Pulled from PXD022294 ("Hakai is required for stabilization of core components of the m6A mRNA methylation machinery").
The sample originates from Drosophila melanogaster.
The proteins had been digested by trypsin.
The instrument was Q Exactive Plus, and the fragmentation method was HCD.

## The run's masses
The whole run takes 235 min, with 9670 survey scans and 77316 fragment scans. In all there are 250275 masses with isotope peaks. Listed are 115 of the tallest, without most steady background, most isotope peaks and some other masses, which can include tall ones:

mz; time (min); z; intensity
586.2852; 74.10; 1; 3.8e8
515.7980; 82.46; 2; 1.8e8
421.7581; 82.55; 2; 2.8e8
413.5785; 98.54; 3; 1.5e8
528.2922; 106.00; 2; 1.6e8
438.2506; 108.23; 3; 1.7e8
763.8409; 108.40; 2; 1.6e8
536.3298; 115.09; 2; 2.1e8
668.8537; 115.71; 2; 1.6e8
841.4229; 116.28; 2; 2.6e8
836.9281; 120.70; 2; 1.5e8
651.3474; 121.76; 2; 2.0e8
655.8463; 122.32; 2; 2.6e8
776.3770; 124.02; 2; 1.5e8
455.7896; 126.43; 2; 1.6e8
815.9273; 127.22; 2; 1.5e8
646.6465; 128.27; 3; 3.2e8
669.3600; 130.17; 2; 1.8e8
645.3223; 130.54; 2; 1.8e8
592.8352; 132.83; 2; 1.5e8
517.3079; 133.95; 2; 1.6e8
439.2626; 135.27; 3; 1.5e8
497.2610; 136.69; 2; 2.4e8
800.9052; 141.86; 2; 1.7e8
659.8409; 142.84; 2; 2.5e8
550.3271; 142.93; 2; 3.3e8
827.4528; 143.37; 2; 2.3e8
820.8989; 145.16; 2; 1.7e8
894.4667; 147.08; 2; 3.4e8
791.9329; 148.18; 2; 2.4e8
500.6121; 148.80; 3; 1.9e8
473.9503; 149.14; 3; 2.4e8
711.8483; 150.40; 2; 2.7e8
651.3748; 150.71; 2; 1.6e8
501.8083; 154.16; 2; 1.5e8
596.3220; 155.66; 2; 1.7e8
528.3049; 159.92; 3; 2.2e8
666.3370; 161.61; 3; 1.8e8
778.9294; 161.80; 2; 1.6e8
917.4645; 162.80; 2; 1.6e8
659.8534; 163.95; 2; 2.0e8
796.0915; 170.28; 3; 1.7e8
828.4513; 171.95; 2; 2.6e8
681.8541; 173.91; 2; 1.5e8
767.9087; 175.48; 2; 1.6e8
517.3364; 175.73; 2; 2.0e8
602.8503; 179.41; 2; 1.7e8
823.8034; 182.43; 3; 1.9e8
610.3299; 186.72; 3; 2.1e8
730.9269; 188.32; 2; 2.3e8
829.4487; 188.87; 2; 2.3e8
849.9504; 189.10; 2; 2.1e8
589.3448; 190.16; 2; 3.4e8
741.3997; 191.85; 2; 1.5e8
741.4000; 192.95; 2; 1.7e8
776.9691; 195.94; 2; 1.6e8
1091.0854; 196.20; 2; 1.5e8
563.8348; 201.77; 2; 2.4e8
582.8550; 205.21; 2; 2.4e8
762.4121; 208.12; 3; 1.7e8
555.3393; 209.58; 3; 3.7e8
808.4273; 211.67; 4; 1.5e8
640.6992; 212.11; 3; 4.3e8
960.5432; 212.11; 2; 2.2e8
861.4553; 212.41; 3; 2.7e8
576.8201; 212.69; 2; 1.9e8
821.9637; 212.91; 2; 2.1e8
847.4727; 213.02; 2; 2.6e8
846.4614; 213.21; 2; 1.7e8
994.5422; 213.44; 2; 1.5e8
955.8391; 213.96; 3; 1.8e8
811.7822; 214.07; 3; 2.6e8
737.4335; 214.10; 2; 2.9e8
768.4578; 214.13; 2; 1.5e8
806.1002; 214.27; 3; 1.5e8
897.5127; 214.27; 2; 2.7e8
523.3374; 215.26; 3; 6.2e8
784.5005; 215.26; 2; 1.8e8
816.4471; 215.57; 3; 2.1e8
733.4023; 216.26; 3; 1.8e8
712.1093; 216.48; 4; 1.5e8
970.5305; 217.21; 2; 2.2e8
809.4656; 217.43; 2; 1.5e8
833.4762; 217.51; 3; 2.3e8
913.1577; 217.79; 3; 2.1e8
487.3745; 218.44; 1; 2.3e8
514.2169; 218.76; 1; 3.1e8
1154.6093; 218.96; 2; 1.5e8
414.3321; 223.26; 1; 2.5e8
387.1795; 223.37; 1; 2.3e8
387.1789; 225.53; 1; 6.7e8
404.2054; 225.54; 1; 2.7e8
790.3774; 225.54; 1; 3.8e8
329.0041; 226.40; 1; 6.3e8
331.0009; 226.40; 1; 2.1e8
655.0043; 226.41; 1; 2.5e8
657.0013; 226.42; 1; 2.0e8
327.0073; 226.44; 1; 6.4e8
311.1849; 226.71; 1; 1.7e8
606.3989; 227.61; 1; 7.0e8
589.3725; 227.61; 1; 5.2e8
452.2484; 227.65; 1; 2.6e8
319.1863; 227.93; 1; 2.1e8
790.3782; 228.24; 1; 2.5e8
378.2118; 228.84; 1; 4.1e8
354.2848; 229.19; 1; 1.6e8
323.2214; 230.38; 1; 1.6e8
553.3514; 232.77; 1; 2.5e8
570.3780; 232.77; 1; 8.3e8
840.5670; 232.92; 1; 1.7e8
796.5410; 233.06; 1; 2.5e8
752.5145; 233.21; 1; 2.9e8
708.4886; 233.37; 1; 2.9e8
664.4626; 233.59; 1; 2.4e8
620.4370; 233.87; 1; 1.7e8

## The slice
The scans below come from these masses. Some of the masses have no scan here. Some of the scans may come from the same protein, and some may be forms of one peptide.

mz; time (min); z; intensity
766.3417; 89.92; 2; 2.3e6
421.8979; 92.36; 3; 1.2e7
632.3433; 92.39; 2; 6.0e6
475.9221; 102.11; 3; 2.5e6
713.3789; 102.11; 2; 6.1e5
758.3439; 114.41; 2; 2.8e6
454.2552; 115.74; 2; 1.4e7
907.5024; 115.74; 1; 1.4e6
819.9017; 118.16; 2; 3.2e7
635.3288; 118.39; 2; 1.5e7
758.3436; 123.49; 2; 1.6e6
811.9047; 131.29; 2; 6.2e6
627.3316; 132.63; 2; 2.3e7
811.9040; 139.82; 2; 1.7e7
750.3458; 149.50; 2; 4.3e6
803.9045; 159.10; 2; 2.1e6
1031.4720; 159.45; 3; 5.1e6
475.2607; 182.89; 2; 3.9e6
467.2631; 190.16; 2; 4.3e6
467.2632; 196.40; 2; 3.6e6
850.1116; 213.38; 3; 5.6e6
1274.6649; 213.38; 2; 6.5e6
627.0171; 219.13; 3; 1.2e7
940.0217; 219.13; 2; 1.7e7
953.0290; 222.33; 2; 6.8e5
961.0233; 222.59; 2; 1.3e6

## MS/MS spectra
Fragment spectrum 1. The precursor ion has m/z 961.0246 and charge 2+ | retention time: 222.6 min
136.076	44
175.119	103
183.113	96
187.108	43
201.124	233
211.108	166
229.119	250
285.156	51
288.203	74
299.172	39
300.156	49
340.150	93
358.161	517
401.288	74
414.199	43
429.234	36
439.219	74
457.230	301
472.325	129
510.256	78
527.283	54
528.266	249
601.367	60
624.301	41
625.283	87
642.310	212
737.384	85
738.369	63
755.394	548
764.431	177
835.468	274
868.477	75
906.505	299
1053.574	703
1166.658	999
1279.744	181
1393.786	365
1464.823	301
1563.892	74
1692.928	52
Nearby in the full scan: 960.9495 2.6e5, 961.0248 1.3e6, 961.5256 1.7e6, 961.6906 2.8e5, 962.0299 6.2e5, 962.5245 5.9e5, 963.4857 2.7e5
Plausible peptides:
#1 [Acetyl]-SVEVANIIFAAYEAIIR - 0.60
Peak assignments:
  136.076 imm(Y)
  175.119 y1
  201.124 a2
  211.108 b2-H2O
  229.119 b2
  285.156 int. VAN
  288.203 y2
  299.172 int. ANI
  300.156 int. EVA
  340.150 b3-H2O
  358.161 b3
  401.288 y3
  414.199 int. EVAN
  429.234 a4
  439.219 b4-H2O
  457.230 b4
  472.325 y4
  510.256 b5-H2O
  528.266 b5
  601.367 y5
  624.301 b6-H2O
  625.283 b6-NH3
  642.310 b6
  737.384 b7-H2O
  738.369 b7-NH3
  755.394 b7
  764.431 y6
  835.468 y7
  868.477 b8
  906.505 y8
  1053.574 y9
  1166.658 y10
  1279.744 y11
  1393.786 y12
  1464.823 y13
  1563.892 y14
  1692.928 y15

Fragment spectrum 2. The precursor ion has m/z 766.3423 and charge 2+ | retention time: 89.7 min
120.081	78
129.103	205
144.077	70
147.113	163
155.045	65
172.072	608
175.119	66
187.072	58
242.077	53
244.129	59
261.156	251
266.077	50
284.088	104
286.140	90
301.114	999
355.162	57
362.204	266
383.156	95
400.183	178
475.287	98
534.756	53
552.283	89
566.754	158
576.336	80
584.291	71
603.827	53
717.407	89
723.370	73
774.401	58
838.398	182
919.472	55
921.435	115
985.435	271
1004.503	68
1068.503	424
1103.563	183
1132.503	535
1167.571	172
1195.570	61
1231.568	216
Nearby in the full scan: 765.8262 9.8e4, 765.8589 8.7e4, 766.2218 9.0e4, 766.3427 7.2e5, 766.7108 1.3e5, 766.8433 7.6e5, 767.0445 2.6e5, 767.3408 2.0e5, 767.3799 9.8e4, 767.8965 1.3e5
Plausible peptides:
#1 NGEVFM[Oxidation]DM[Oxidation]TLTNK - 0.99
Peak assignments:
  120.081 imm(F)
  129.103 y1-H2O
  144.077 a2
  147.113 y1
  155.045 b2-NH3
  172.072 b2
  187.072 int. GE
  244.129 y2-NH3
  261.156 y2
  284.088 b3-NH3
  286.140 int. GEV
  301.114 b3
  362.204 y3
  383.156 b4-NH3
  400.183 b4
  475.287 y4
  534.756 y9-CH4SO++
  566.754 y9++
  576.336 y5
  723.370 y6
  774.401 y7-CH4SO
  838.398 y7
  921.435 y8-CH4SO
  985.435 y8
  1068.503 y9-CH4SO
  1132.503 y9
  1167.571 y10-CH4SO
  1231.568 y10

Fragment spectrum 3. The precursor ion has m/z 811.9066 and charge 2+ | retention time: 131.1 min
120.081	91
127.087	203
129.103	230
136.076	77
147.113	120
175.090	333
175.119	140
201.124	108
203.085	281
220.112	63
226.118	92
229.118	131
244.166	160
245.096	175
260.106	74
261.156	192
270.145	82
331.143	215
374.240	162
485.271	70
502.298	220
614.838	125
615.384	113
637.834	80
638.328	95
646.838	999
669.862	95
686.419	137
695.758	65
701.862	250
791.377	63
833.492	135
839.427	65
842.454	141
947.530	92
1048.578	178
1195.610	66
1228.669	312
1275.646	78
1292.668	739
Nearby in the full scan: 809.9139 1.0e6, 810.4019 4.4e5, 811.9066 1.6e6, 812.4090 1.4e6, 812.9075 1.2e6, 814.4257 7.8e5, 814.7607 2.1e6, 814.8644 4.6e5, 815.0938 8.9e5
Plausible peptides:
#1 AMQPM[Oxidation]TNFAIQLNK - 0.99
Peak assignments:
  120.081 imm(F)
  129.103 y1-H2O
  147.113 y1
  175.090 a2
  203.085 b2
  226.118 int. QP
  245.096 int. PM[Oxidation]
  260.106 int. MQ
  261.156 y2
  331.143 b3
  374.240 y3
  485.271 y4-NH3
  502.298 y4
  614.838 y11-CH4SO++
  615.384 y5
  637.834 y11-H2O++
  638.328 y11-NH3++
  646.838 y11++
  686.419 y6
  701.862 y12-H2O++
  833.492 y7
  947.530 y8
  1048.578 y9
  1195.610 y10
  1228.669 y11-CH4SO
  1275.646 y11-NH3
  1292.668 y11

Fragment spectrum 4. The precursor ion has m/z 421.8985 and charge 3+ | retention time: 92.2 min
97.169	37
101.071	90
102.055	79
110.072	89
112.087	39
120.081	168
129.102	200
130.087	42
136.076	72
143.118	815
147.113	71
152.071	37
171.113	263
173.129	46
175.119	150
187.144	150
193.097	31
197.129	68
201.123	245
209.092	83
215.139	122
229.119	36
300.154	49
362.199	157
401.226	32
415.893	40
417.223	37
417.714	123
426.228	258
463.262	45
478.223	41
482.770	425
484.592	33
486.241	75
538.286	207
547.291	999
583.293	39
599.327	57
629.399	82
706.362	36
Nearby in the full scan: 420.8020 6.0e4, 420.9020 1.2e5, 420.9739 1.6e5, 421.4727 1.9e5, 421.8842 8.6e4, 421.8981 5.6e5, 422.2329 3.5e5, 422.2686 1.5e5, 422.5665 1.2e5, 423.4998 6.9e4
Plausible peptides:
#1 GLEIQGTFSRR - 0.99
Peak assignments:
  101.071 imm(Q)
  102.055 imm(E)
  112.087 imm(R-NH3)
  120.081 imm(F)
  143.118 a2
  171.113 b2
  175.119 y1
  300.154 b3
  362.199 y6++
  401.226 y3-NH3
  415.893 p-H2O+++
  417.223 y7-H2O++
  417.714 y7-NH3++
  426.228 y7++
  482.770 y8++
  538.286 y9-H2O++
  547.291 y9++
  706.362 y6-NH3

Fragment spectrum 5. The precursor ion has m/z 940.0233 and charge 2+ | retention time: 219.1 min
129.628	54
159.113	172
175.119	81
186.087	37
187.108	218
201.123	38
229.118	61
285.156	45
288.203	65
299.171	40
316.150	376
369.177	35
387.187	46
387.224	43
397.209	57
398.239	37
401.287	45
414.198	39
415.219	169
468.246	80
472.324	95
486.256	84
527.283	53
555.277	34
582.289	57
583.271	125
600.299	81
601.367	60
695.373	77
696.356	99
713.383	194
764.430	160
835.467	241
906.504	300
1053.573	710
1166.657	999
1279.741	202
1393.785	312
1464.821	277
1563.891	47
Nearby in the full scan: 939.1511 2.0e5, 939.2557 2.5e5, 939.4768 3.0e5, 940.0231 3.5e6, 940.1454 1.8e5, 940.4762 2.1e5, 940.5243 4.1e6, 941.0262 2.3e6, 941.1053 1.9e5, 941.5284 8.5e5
Plausible peptides:
#1 SVEVANIIFAAYEAIIR - 0.99
Peak assignments:
  159.113 a2
  175.119 y1
  186.087 int. AN
  187.108 b2
  201.123 int. VE-CO
  229.118 int. VE
  285.156 int. VAN
  288.203 y2
  299.171 int. ANI
  316.150 b3
  387.224 a4
  397.209 b4-H2O
  398.239 int. VANI
  401.287 y3
  414.198 int. EVAN
  415.219 b4
  468.246 b5-H2O
  472.324 y4
  486.256 b5
  582.289 b6-H2O
  583.271 b6-NH3
  600.299 b6
  601.367 y5
  695.373 b7-H2O
  696.356 b7-NH3
  713.383 b7
  764.430 y6
  835.467 y7
  906.504 y8
  1053.573 y9
  1166.657 y10
  1279.741 y11
  1393.785 y12
  1464.821 y13
  1563.891 y14

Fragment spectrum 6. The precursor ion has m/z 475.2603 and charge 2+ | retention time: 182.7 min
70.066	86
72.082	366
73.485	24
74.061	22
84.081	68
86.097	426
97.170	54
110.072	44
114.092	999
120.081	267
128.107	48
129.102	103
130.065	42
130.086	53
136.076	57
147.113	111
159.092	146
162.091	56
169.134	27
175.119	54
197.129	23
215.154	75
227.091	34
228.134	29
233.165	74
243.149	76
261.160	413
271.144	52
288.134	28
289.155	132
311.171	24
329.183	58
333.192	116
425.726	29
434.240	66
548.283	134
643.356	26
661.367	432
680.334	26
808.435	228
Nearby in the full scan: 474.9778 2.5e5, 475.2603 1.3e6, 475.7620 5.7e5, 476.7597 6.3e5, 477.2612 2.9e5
Plausible peptides:
#1 [Acetyl]-VFLNTWK - 0.80
Peak assignments:
  72.082 imm(V)
  74.061 imm(T)
  84.081 imm(K-NH3)
  86.097 imm(L/I)
  114.092 a1
  120.081 imm(F)
  129.102 y1-H2O
  130.086 y1-NH3
  147.113 y1
  159.092 imm(W)
  228.134 int. LN
  261.160 a2
  271.144 b2-H2O
  288.134 int. TW
  289.155 b2
  311.171 int. LNT-H2O
  329.183 int. LNT
  333.192 y2
  434.240 y3
  548.283 y4
  643.356 y5-H2O
  661.367 y5
  808.435 y6

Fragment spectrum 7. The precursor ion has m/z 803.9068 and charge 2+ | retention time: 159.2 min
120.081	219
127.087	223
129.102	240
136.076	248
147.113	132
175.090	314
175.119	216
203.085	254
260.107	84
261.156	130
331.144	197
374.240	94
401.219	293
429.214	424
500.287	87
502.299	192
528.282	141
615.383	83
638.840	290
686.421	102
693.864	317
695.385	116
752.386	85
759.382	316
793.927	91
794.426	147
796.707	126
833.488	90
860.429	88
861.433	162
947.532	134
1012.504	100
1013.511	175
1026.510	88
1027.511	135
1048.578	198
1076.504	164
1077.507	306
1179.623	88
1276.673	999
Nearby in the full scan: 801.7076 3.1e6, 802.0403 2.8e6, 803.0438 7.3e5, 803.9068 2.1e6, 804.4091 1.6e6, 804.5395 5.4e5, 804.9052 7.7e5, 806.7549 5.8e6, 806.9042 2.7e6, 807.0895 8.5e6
Against scan 3, the neutral mass is about 16.00 Da lighter. The peaks in common include that scan's y2, y3, y4, y5, y6, y7, y8 and y9. Shifted by that mass, divided by the ion's charge: scan 3's y10 to 1179.623, y11 to 1276.673, y11++ to 638.840.
Plausible peptides:
#1 AMQPMTNFAIQLNK - 0.99
Peak assignments:
  120.081 imm(F)
  129.102 y1-H2O
  147.113 y1
  175.090 a2
  203.085 b2
  260.107 int. MQ
  261.156 y2
  331.144 b3
  374.240 y3
  502.299 y4
  615.383 y5
  638.840 y11++
  686.421 y6
  693.864 y12-H2O++
  759.382 y13-H2O++
  833.488 y7
  947.532 y8
  1048.578 y9
  1179.623 y10
  1276.673 y11

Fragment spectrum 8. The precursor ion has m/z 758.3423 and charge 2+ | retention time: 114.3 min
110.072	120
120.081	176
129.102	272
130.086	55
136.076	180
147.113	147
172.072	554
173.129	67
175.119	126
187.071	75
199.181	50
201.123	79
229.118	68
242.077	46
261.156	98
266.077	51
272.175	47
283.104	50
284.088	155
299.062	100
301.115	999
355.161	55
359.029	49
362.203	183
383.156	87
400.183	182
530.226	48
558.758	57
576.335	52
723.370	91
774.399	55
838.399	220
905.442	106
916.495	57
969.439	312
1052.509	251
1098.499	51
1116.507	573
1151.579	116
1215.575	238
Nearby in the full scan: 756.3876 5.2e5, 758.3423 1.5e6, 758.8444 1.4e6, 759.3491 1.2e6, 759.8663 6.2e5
Relative to scan 2, this peptide measures about 16.00 Da lighter. The peaks in common include scan 2's b3, b4, y1, y2, y3, y5, y6 and y7. Shifted by that mass, divided by the ion's charge: that scan's y8 to 969.439, y9 to 1116.507, y9++ to 558.758, y10 to 1215.575.
Plausible peptides:
#1 NGEVFMDM[Oxidation]TLTNK - 0.99
Peak assignments:
  120.081 imm(F)
  129.102 y1-H2O
  130.086 y1-NH3
  147.113 y1
  172.072 b2
  187.071 int. GE
  201.123 int. EV-CO
  229.118 int. EV
  261.156 y2
  283.104 b3-H2O
  284.088 b3-NH3
  301.115 b3
  362.203 y3
  383.156 b4-NH3
  400.183 b4
  530.226 b5-NH3
  558.758 y9++
  576.335 y5
  723.370 y6
  774.399 y7-CH4SO
  838.399 y7
  905.442 y8-CH4SO
  969.439 y8
  1052.509 y9-CH4SO
  1098.499 y9-H2O
  1116.507 y9
  1151.579 y10-CH4SO
  1215.575 y10

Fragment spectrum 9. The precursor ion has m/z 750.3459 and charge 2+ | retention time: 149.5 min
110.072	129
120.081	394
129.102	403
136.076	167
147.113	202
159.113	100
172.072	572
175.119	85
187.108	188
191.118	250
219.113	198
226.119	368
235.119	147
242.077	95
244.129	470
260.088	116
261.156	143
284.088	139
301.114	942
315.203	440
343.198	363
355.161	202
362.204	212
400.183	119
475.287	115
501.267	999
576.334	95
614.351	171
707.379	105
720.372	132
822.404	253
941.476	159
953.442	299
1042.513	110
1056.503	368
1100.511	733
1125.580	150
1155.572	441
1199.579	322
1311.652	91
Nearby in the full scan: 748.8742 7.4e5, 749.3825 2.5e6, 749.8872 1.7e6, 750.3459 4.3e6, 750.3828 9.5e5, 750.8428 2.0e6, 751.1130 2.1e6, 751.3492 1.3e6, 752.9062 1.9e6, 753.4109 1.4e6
Against scan 8, the neutral mass is about 15.99 Da lighter. Shared peaks include scan 8's b2, b3, b4, y1, y2, y3 and y5. Moved by the same mass: that scan's y6 to 707.379, y7 to 822.404, y8 to 953.442, y9 to 1100.511, y10 to 1199.579.
Plausible peptides:
#1 NGEVFMDMTLTNK - 0.99
Peak assignments:
  120.081 imm(F)
  129.102 y1-H2O
  147.113 y1
  172.072 b2
  244.129 y2-NH3
  261.156 y2
  284.088 b3-NH3
  301.114 b3
  362.204 y3
  400.183 b4
  475.287 y4
  576.334 y5
  707.379 y6
  822.404 y7
  953.442 y8
  1100.511 y9
  1199.579 y10
Likely co-fragmented peptide: VSGVVDC[Nethylmaleimide]VLPQEK (2+), giving b2 187.108, b4 343.198, y4 501.267, y5 614.351, y7 941.476, y8 1056.503, y9 1155.572

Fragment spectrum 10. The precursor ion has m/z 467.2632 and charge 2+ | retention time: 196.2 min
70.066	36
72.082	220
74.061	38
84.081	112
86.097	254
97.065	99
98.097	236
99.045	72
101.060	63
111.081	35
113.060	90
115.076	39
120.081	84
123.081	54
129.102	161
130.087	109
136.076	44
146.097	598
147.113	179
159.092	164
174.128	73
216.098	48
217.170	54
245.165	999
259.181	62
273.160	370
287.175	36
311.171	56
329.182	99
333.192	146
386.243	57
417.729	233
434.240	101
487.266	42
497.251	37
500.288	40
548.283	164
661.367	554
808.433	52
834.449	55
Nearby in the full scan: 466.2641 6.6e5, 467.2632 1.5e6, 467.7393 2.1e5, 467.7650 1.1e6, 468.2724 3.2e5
Plausible peptides:
#1 [Delta:H(2)C(2)]-VFLNTWK - 0.75
Peak assignments:
  72.082 imm(V)
  74.061 imm(T)
  84.081 imm(K-NH3)
  86.097 imm(L/I)
  98.097 a1
  120.081 imm(F)
  129.102 y1-H2O
  130.087 y1-NH3
  147.113 y1
  159.092 imm(W)
  216.098 int. NT
  245.165 a2
  273.160 b2
  311.171 int. LNT-H2O
  329.182 int. LNT
  333.192 y2
  386.243 b3
  434.240 y3
  500.288 b4
  548.283 y4
  661.367 y5
  808.433 y6

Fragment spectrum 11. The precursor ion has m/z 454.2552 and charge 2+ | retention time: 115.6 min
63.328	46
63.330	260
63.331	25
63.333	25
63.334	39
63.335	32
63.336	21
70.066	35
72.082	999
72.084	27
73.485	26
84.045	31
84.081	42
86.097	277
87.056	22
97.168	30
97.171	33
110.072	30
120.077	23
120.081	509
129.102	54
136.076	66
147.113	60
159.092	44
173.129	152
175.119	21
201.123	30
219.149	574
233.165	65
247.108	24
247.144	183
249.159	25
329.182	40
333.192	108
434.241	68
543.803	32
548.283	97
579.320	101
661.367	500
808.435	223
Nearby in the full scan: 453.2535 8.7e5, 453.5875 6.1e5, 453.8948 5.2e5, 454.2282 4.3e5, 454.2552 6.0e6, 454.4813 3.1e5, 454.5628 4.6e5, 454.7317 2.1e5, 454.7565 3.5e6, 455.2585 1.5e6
Plausible peptides:
#1 VFLNTWK - 0.99
Peak assignments:
  72.082 imm(V)
  84.081 imm(K-NH3)
  86.097 imm(L/I)
  87.056 imm(N)
  120.081 imm(F)
  129.102 y1-H2O
  147.113 y1
  159.092 imm(W)
  219.149 a2
  247.144 b2
  329.182 int. LNT
  333.192 y2
  434.241 y3
  548.283 y4
  661.367 y5
  808.435 y6

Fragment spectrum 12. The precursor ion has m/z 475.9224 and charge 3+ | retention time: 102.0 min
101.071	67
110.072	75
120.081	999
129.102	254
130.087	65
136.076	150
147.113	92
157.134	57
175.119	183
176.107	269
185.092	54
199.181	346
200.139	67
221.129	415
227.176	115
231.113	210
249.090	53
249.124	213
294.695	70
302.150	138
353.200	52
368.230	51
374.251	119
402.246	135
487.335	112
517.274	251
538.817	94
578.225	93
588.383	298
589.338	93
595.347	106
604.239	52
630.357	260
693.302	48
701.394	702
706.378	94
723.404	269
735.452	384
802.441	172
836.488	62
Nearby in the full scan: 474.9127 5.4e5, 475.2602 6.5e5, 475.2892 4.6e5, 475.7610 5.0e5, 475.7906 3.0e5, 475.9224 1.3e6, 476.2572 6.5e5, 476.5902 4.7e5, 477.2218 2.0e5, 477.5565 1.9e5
Plausible peptides:
#1 M[Oxidation]TTNNIFTIAKR - 0.99
Peak assignments:
  120.081 imm(F)
  175.119 y1
  185.092 b2-CH4SO
  249.090 b2
  294.695 y5++
  368.230 y6++
  374.251 y3
  487.335 y4
  538.817 y9++
  578.225 b5
  588.383 y5
  589.338 y10++
  735.452 y6

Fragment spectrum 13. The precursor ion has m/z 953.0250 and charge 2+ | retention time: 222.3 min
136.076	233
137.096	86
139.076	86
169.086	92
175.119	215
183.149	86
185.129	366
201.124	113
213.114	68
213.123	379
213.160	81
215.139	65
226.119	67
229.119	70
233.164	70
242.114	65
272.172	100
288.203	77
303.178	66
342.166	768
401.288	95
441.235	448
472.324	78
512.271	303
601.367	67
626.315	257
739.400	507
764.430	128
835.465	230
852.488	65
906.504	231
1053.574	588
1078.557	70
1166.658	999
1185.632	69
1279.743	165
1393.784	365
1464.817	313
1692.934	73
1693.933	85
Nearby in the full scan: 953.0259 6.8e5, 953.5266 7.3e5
Against scan 5, this peptide measures about 26.00 Da heavier. The peaks in common include scan 5's y6, y7, y8, y9, y10, y11, y12 and y13. Shifted by that mass: that scan's b5 to 512.271, b6 to 626.315, b7 to 739.400.
Plausible peptides:
#1 [Delta:H(2)C(2)]-SVEVANIIFAAYEAIIR - 0.85
Peak assignments:
  136.076 imm(Y)
  175.119 y1
  185.129 a2
  201.124 int. VE-CO
  213.123 b2
  229.119 int. VE
  288.203 y2
  342.166 b3
  401.288 y3
  441.235 b4
  472.324 y4
  512.271 b5
  601.367 y5
  626.315 b6
  739.400 b7
  764.430 y6
  835.465 y7
  852.488 b8
  906.504 y8
  1053.574 y9
  1166.658 y10
  1279.743 y11
  1393.784 y12
  1464.817 y13
  1692.934 y15
  1693.933 y15 iso1

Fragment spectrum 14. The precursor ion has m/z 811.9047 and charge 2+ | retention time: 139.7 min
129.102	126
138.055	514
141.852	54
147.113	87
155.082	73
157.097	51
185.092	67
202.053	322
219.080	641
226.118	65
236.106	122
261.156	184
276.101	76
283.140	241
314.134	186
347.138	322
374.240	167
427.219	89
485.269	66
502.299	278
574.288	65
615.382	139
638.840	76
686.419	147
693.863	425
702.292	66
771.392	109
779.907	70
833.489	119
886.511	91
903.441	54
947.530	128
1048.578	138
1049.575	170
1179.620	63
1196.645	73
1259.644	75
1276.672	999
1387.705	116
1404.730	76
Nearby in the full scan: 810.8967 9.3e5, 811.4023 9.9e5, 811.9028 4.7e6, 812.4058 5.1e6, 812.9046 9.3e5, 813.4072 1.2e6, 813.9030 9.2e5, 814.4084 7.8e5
Same precursor as scan 3, but 9 min later. A modification may sit on another residue here, which would move the fragments between the two sites. Shared peaks include that scan's y2, y3, y4, y5, y6, y7, y8 and y9.
Plausible peptides:
#1 AM[Oxidation]QPMTNFAIQLNK - 0.99
Peak assignments:
  129.102 y1-H2O
  147.113 y1
  155.082 b2-CH4SO
  219.080 b2
  226.118 int. QP
  261.156 y2
  276.101 int. M[Oxidation]Q
  283.140 b3-CH4SO
  347.138 b3
  374.240 y3
  485.269 y4-NH3
  502.299 y4
  615.382 y5
  638.840 y11++
  686.419 y6
  693.863 y12-H2O++
  779.907 p-CH4SO++
  833.489 y7
  947.530 y8
  1048.578 y9
  1049.575 y9 iso1
  1179.620 y10
  1259.644 y11-NH3
  1276.672 y11
  1387.705 y12-NH3
  1404.730 y12

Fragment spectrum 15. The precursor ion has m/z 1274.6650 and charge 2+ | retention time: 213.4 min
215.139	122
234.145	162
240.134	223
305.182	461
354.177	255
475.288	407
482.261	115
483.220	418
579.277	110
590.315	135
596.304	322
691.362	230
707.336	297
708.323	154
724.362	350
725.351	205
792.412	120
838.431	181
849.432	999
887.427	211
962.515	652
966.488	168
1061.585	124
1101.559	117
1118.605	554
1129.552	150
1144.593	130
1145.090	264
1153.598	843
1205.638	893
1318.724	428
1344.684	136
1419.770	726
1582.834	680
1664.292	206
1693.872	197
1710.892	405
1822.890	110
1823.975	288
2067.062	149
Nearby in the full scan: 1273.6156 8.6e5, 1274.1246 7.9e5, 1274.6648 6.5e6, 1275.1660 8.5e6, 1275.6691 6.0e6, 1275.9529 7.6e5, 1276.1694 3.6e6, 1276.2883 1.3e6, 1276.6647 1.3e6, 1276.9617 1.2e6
Plausible peptides:
#1 EIPAANELQYTLSGVIGTTDGIASK - 0.99
Peak assignments:
  215.139 a2
  234.145 y2
  240.134 int. PAA
  305.182 y3
  354.177 int. PAAN
  475.288 y5
  482.261 b5
  483.220 int. PAANE
  579.277 b6-NH3
  590.315 y6
  596.304 b6
  691.362 y7
  707.336 b7-H2O
  708.323 b7-NH3
  725.351 b7
  792.412 y8
  838.431 b8
  849.432 y9
  962.515 y10
  966.488 b9
  1061.585 y11
  1101.559 a10
  1118.605 y12
  1129.552 b10
  1144.593 y23-H2O++
  1145.090 y23-NH3++
  1153.598 y23++
  1205.638 y13
  1318.724 y14
  1419.770 y15
  1582.834 y16
  1693.872 y17-NH3
  1710.892 y17
  1823.975 y18
  2067.062 y20

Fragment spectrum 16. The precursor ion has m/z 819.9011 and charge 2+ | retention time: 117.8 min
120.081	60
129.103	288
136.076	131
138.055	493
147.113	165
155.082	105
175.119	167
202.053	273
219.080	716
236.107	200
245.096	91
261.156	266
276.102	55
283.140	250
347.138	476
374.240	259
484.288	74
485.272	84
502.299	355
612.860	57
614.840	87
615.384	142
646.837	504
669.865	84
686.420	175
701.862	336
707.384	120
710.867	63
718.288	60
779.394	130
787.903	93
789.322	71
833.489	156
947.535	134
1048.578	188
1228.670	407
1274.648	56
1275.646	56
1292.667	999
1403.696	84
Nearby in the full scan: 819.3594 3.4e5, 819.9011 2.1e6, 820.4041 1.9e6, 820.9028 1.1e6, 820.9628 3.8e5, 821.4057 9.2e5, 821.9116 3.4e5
Relative to scan 3, the neutral mass is about 15.99 Da heavier. Shared peaks include scan 3's y4, y5, y6, y7, y8, y9, y11 and y11++. Shifted by that mass: scan 3's b2 to 219.080, b3 to 347.138.
Plausible peptides:
#1 AM[Oxidation]QPM[Oxidation]TNFAIQLNK - 0.99
Peak assignments:
  120.081 imm(F)
  129.103 y1-H2O
  147.113 y1
  155.082 b2-CH4SO
  219.080 b2
  245.096 int. PM[Oxidation]
  261.156 y2
  276.102 int. M[Oxidation]Q
  283.140 b3-CH4SO
  347.138 b3
  374.240 y3
  484.288 y4-H2O
  485.272 y4-NH3
  502.299 y4
  614.840 y11-CH4SO++
  615.384 y5
  646.837 y11++
  686.420 y6
  701.862 y12-H2O++
  710.867 y12++
  787.903 p-CH4SO++
  833.489 y7
  947.535 y8
  1048.578 y9
  1228.670 y11-CH4SO
  1274.648 y11-H2O
  1275.646 y11-NH3
  1292.667 y11
  1403.696 y12-NH3

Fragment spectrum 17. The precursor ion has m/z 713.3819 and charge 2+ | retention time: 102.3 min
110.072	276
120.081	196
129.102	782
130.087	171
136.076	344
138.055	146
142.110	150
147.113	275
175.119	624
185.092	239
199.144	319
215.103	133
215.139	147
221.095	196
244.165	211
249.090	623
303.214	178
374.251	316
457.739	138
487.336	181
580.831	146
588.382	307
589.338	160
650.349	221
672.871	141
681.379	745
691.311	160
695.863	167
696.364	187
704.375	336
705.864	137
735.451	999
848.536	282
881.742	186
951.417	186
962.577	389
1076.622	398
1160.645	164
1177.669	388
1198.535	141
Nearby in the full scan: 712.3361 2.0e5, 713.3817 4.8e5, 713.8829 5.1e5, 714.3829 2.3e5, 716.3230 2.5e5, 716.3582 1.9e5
The same neutral mass as scan 12, in a different charge state and at about the same time. Recurring here: scan 12's b2, y1, y3, y4, y5, y6 and y10++.
Plausible peptides:
#1 M[Oxidation]TTNNIFTIAKR - 0.99
Peak assignments:
  120.081 imm(F)
  175.119 y1
  185.092 b2-CH4SO
  215.139 int. TI
  221.095 a2
  249.090 b2
  303.214 y2
  374.251 y3
  487.336 y4
  588.382 y5
  589.338 y10++
  681.379 p-CH4SO++
  691.311 b6
  704.375 p-H2O++
  735.451 y6
  848.536 y7
  962.577 y8
  1076.622 y9
  1160.645 y10-NH3
  1177.669 y10

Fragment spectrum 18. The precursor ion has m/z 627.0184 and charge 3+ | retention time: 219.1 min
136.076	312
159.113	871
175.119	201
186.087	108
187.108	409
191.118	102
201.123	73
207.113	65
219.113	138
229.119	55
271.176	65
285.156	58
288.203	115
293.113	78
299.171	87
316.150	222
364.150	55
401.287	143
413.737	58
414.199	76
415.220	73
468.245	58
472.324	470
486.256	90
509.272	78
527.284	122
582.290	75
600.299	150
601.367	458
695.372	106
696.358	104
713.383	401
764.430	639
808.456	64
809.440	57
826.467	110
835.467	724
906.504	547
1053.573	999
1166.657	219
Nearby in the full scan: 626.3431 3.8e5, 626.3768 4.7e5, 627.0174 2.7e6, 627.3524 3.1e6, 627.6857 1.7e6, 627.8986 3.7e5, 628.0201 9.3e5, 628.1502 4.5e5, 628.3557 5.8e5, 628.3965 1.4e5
Same neutral mass as scan 5, at another charge and at about the same time. The peaks in common include scan 5's y3, y4, y5, y6, y7, y8, y9 and y10.
Plausible peptides:
#1 SVEVANIIFAAYEAIIR - 0.99
Peak assignments:
  136.076 imm(Y)
  159.113 a2
  175.119 y1
  186.087 int. AN
  187.108 b2
  191.118 int. FA-CO
  201.123 int. VE-CO
  219.113 int. FA
  229.119 int. VE
  271.176 y2-NH3
  285.156 int. VAN
  288.203 y2
  293.113 int. YE
  299.171 int. ANI
  316.150 b3
  364.150 int. AYE
  401.287 y3
  414.199 int. EVAN
  415.220 b4
  468.245 b5-H2O
  472.324 y4
  486.256 b5
  582.290 b6-H2O
  600.299 b6
  601.367 y5
  695.372 b7-H2O
  696.358 b7-NH3
  713.383 b7
  764.430 y6
  808.456 b8-H2O
  809.440 b8-NH3
  826.467 b8
  835.467 y7
  906.504 y8
  1053.573 y9
  1166.657 y10

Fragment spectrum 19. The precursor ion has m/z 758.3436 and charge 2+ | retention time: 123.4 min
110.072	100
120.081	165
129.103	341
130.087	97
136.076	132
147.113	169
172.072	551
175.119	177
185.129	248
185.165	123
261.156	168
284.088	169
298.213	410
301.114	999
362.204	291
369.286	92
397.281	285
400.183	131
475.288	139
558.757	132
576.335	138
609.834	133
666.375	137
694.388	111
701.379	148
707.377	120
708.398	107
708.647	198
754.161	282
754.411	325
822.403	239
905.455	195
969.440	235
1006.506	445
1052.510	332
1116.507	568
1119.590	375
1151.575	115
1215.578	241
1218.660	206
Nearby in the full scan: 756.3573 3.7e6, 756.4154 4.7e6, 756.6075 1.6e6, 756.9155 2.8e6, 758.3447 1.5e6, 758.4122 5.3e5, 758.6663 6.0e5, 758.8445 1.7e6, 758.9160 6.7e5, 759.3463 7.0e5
Same precursor as scan 8, but 9 min later. A modification may sit on another residue here, which would move the fragments between the two sites. Recurring here: that scan's y1, y2, y3, y5, y8, y9, y9++ and y10.
Plausible peptides:
#1 NGEVFM[Oxidation]DMTLTNK - 0.99
Peak assignments:
  120.081 imm(F)
  129.103 y1-H2O
  130.087 y1-NH3
  147.113 y1
  172.072 b2
  261.156 y2
  284.088 b3-NH3
  301.114 b3
  362.204 y3
  400.183 b4
  475.288 y4
  558.757 y9++
  576.335 y5
  707.377 y6
  822.403 y7
  969.440 y8
  1052.510 y9-CH4SO
  1116.507 y9
  1151.575 y10-CH4SO
  1215.578 y10

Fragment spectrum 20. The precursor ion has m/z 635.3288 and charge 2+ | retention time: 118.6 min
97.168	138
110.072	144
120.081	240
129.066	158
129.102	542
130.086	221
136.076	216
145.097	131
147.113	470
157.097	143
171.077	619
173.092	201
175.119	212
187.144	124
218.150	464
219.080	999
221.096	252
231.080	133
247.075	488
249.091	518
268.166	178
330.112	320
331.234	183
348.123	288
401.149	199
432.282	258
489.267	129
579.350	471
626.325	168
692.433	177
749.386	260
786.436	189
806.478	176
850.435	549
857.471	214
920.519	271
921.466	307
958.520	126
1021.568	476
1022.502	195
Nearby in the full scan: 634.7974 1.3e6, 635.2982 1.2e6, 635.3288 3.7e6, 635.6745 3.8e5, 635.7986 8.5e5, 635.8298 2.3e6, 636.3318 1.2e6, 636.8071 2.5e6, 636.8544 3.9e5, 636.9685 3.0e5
Against scan 12, the neutral mass is about 156.10 Da lighter. The peaks in common include scan 12's b2. Moved by the same mass: that scan's y3 to 218.150 (y2 here), y4 to 331.234 (y3 here), y5 to 432.282 (y4 here), y6 to 579.350 (y5 here).
Plausible peptides:
#1 M[Oxidation]TTNNIFTIAK - 0.99
Peak assignments:
  120.081 imm(F)
  129.102 y1-H2O
  130.086 y1-NH3
  147.113 y1
  218.150 y2
  221.096 a2
  231.080 b2-H2O
  249.091 b2
  331.234 y3
  432.282 y4
  579.350 y5
  626.325 p-H2O++
  692.433 y6
  806.478 y7
  920.519 y8
  1021.568 y9
Likely co-fragmented peptide: DMTATLM[Oxidation]DNLK (2+), giving b2 247.075, b3 348.123, y4 489.267, y6 749.386, y7 850.435, y8 921.466

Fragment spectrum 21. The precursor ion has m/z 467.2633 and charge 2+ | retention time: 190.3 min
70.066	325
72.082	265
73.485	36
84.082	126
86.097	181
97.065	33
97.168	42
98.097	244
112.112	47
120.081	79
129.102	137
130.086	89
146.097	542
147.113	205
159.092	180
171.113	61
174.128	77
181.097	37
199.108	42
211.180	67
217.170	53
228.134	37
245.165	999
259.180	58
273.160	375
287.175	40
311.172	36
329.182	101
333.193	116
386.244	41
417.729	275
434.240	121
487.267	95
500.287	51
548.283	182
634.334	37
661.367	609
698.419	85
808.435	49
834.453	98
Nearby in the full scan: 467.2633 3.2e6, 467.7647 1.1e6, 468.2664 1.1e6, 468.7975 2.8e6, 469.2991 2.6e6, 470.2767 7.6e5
Relative to scan 11, the neutral mass is about 26.02 Da heavier. Shared peaks include scan 11's y1, y2, y3, y4, y5 and y6. Shifted by that mass: that scan's b2 to 273.160.
Plausible peptides:
#1 [Delta:H(2)C(2)]-VFLNTWK - 0.75
Peak assignments:
  72.082 imm(V)
  84.082 imm(K-NH3)
  86.097 imm(L/I)
  98.097 a1
  120.081 imm(F)
  129.102 y1-H2O
  130.086 y1-NH3
  147.113 y1
  159.092 imm(W)
  228.134 int. LN
  245.165 a2
  273.160 b2
  311.172 int. LNT-H2O
  329.182 int. LNT
  333.193 y2
  386.244 b3
  434.240 y3
  500.287 b4
  548.283 y4
  661.367 y5
  808.435 y6

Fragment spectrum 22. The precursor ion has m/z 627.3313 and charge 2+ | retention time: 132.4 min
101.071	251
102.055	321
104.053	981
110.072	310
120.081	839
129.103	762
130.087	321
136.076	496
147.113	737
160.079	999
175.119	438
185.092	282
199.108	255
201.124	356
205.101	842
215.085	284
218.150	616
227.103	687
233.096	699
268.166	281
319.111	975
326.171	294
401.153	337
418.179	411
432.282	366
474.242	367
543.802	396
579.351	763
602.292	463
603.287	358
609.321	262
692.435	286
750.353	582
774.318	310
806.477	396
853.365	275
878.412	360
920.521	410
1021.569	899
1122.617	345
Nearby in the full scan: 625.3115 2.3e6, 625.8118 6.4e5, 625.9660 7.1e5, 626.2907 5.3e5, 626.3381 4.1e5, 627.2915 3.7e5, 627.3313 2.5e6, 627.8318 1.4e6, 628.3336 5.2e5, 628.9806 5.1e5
Against scan 20, the neutral mass is about 15.99 Da lighter. Recurring here: that scan's y1, y2, y4, y5, y6, y7, y8 and y9. Moved by the same mass: that scan's b2 to 233.096.
Plausible peptides:
#1 MTTNNIFTIAK - 0.99
Peak assignments:
  104.053 imm(M)
  120.081 imm(F)
  129.103 y1-H2O
  130.087 y1-NH3
  147.113 y1
  201.124 y2-NH3
  205.101 a2
  215.085 b2-H2O
  218.150 y2
  233.096 b2
  432.282 y4
  579.351 y5
  692.435 y6
  806.477 y7
  920.521 y8
  1021.569 y9
  1122.617 y10

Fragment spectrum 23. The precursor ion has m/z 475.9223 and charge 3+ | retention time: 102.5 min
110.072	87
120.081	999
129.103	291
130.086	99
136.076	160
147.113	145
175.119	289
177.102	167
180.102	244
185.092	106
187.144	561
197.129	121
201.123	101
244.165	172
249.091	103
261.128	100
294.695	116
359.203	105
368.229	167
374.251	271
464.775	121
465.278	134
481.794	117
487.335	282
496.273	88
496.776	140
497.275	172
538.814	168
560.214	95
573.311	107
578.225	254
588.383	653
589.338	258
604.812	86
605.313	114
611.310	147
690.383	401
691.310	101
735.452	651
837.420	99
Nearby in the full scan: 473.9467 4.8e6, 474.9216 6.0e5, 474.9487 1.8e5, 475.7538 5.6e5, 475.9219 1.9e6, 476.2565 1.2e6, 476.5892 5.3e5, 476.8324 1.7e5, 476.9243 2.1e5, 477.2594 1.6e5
Same precursor as scan 12 and at about the same time. Shared peaks include scan 12's y3, y4, y5, y5++, y6, y6++, y9++ and y10++.
Plausible peptides:
#1 M[Oxidation]TTNNIFTIAKR - 0.99
Peak assignments:
  120.081 imm(F)
  175.119 y1
  185.092 b2-CH4SO
  249.091 b2
  294.695 y5++
  368.229 y6++
  374.251 y3
  481.794 y8++
  487.335 y4
  538.814 y9++
  560.214 b5-H2O
  578.225 b5
  588.383 y5
  589.338 y10++
  691.310 b6
  735.452 y6

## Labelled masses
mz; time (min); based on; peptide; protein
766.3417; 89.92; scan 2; NGEVFM[Oxidation]DM[Oxidation]TLTNK; AP-1-2beta
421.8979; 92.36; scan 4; GLEIQGTFSRR; AP-1-2beta
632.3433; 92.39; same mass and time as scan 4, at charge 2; GLEIQGTFSRR; AP-1-2beta
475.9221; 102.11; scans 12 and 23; M[Oxidation]TTNNIFTIAKR; AP-1-2beta
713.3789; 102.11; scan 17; M[Oxidation]TTNNIFTIAKR; AP-1-2beta
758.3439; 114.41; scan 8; NGEVFMDM[Oxidation]TLTNK; AP-1-2beta
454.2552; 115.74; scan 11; VFLNTWK; AP-1-2beta
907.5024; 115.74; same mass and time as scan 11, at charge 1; VFLNTWK; AP-1-2beta
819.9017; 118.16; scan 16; AM[Oxidation]QPM[Oxidation]TNFAIQLNK; AP-1-2beta
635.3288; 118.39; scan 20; M[Oxidation]TTNNIFTIAK; AP-1-2beta
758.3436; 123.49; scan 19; NGEVFM[Oxidation]DMTLTNK; AP-1-2beta
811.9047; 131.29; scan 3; AMQPM[Oxidation]TNFAIQLNK; AP-1-2beta
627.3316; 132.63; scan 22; MTTNNIFTIAK; AP-1-2beta
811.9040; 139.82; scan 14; AM[Oxidation]QPMTNFAIQLNK; AP-1-2beta
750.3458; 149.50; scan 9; NGEVFMDMTLTNK; AP-1-2beta
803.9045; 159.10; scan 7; AMQPMTNFAIQLNK; AP-1-2beta
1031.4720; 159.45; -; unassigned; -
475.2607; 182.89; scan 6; [Acetyl]-VFLNTWK (uncertain); AP-1-2beta, if the peptide is right
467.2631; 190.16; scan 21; [Delta:H(2)C(2)]-VFLNTWK (uncertain); AP-1-2beta, if the peptide is right
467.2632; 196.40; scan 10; [Delta:H(2)C(2)]-VFLNTWK (uncertain); AP-1-2beta, if the peptide is right
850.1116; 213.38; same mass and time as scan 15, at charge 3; EIPAANELQYTLSGVIGTTDGIASK; AP-1-2beta
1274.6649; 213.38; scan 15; EIPAANELQYTLSGVIGTTDGIASK; AP-1-2beta
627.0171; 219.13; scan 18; SVEVANIIFAAYEAIIR; AP-1-2beta
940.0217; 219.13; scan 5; SVEVANIIFAAYEAIIR; AP-1-2beta
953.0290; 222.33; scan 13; [Delta:H(2)C(2)]-SVEVANIIFAAYEAIIR; AP-1-2beta
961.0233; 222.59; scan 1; [Acetyl]-SVEVANIIFAAYEAIIR (uncertain); AP-1-2beta, if the peptide is right

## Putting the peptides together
- Scans 2, 3, 4, 5, 7, 8, 9, 11, 12, 13, 14, 15, 16, 17, 18, 19, 20, 22 and 23: 8 peptides of AP complex subunit beta (AP-1-2beta, Q24253). These scans cover residues 706-743, 819-862 and 903-919 of its 921 residues. Scans 1, 6, 10 and 21 may belong here too.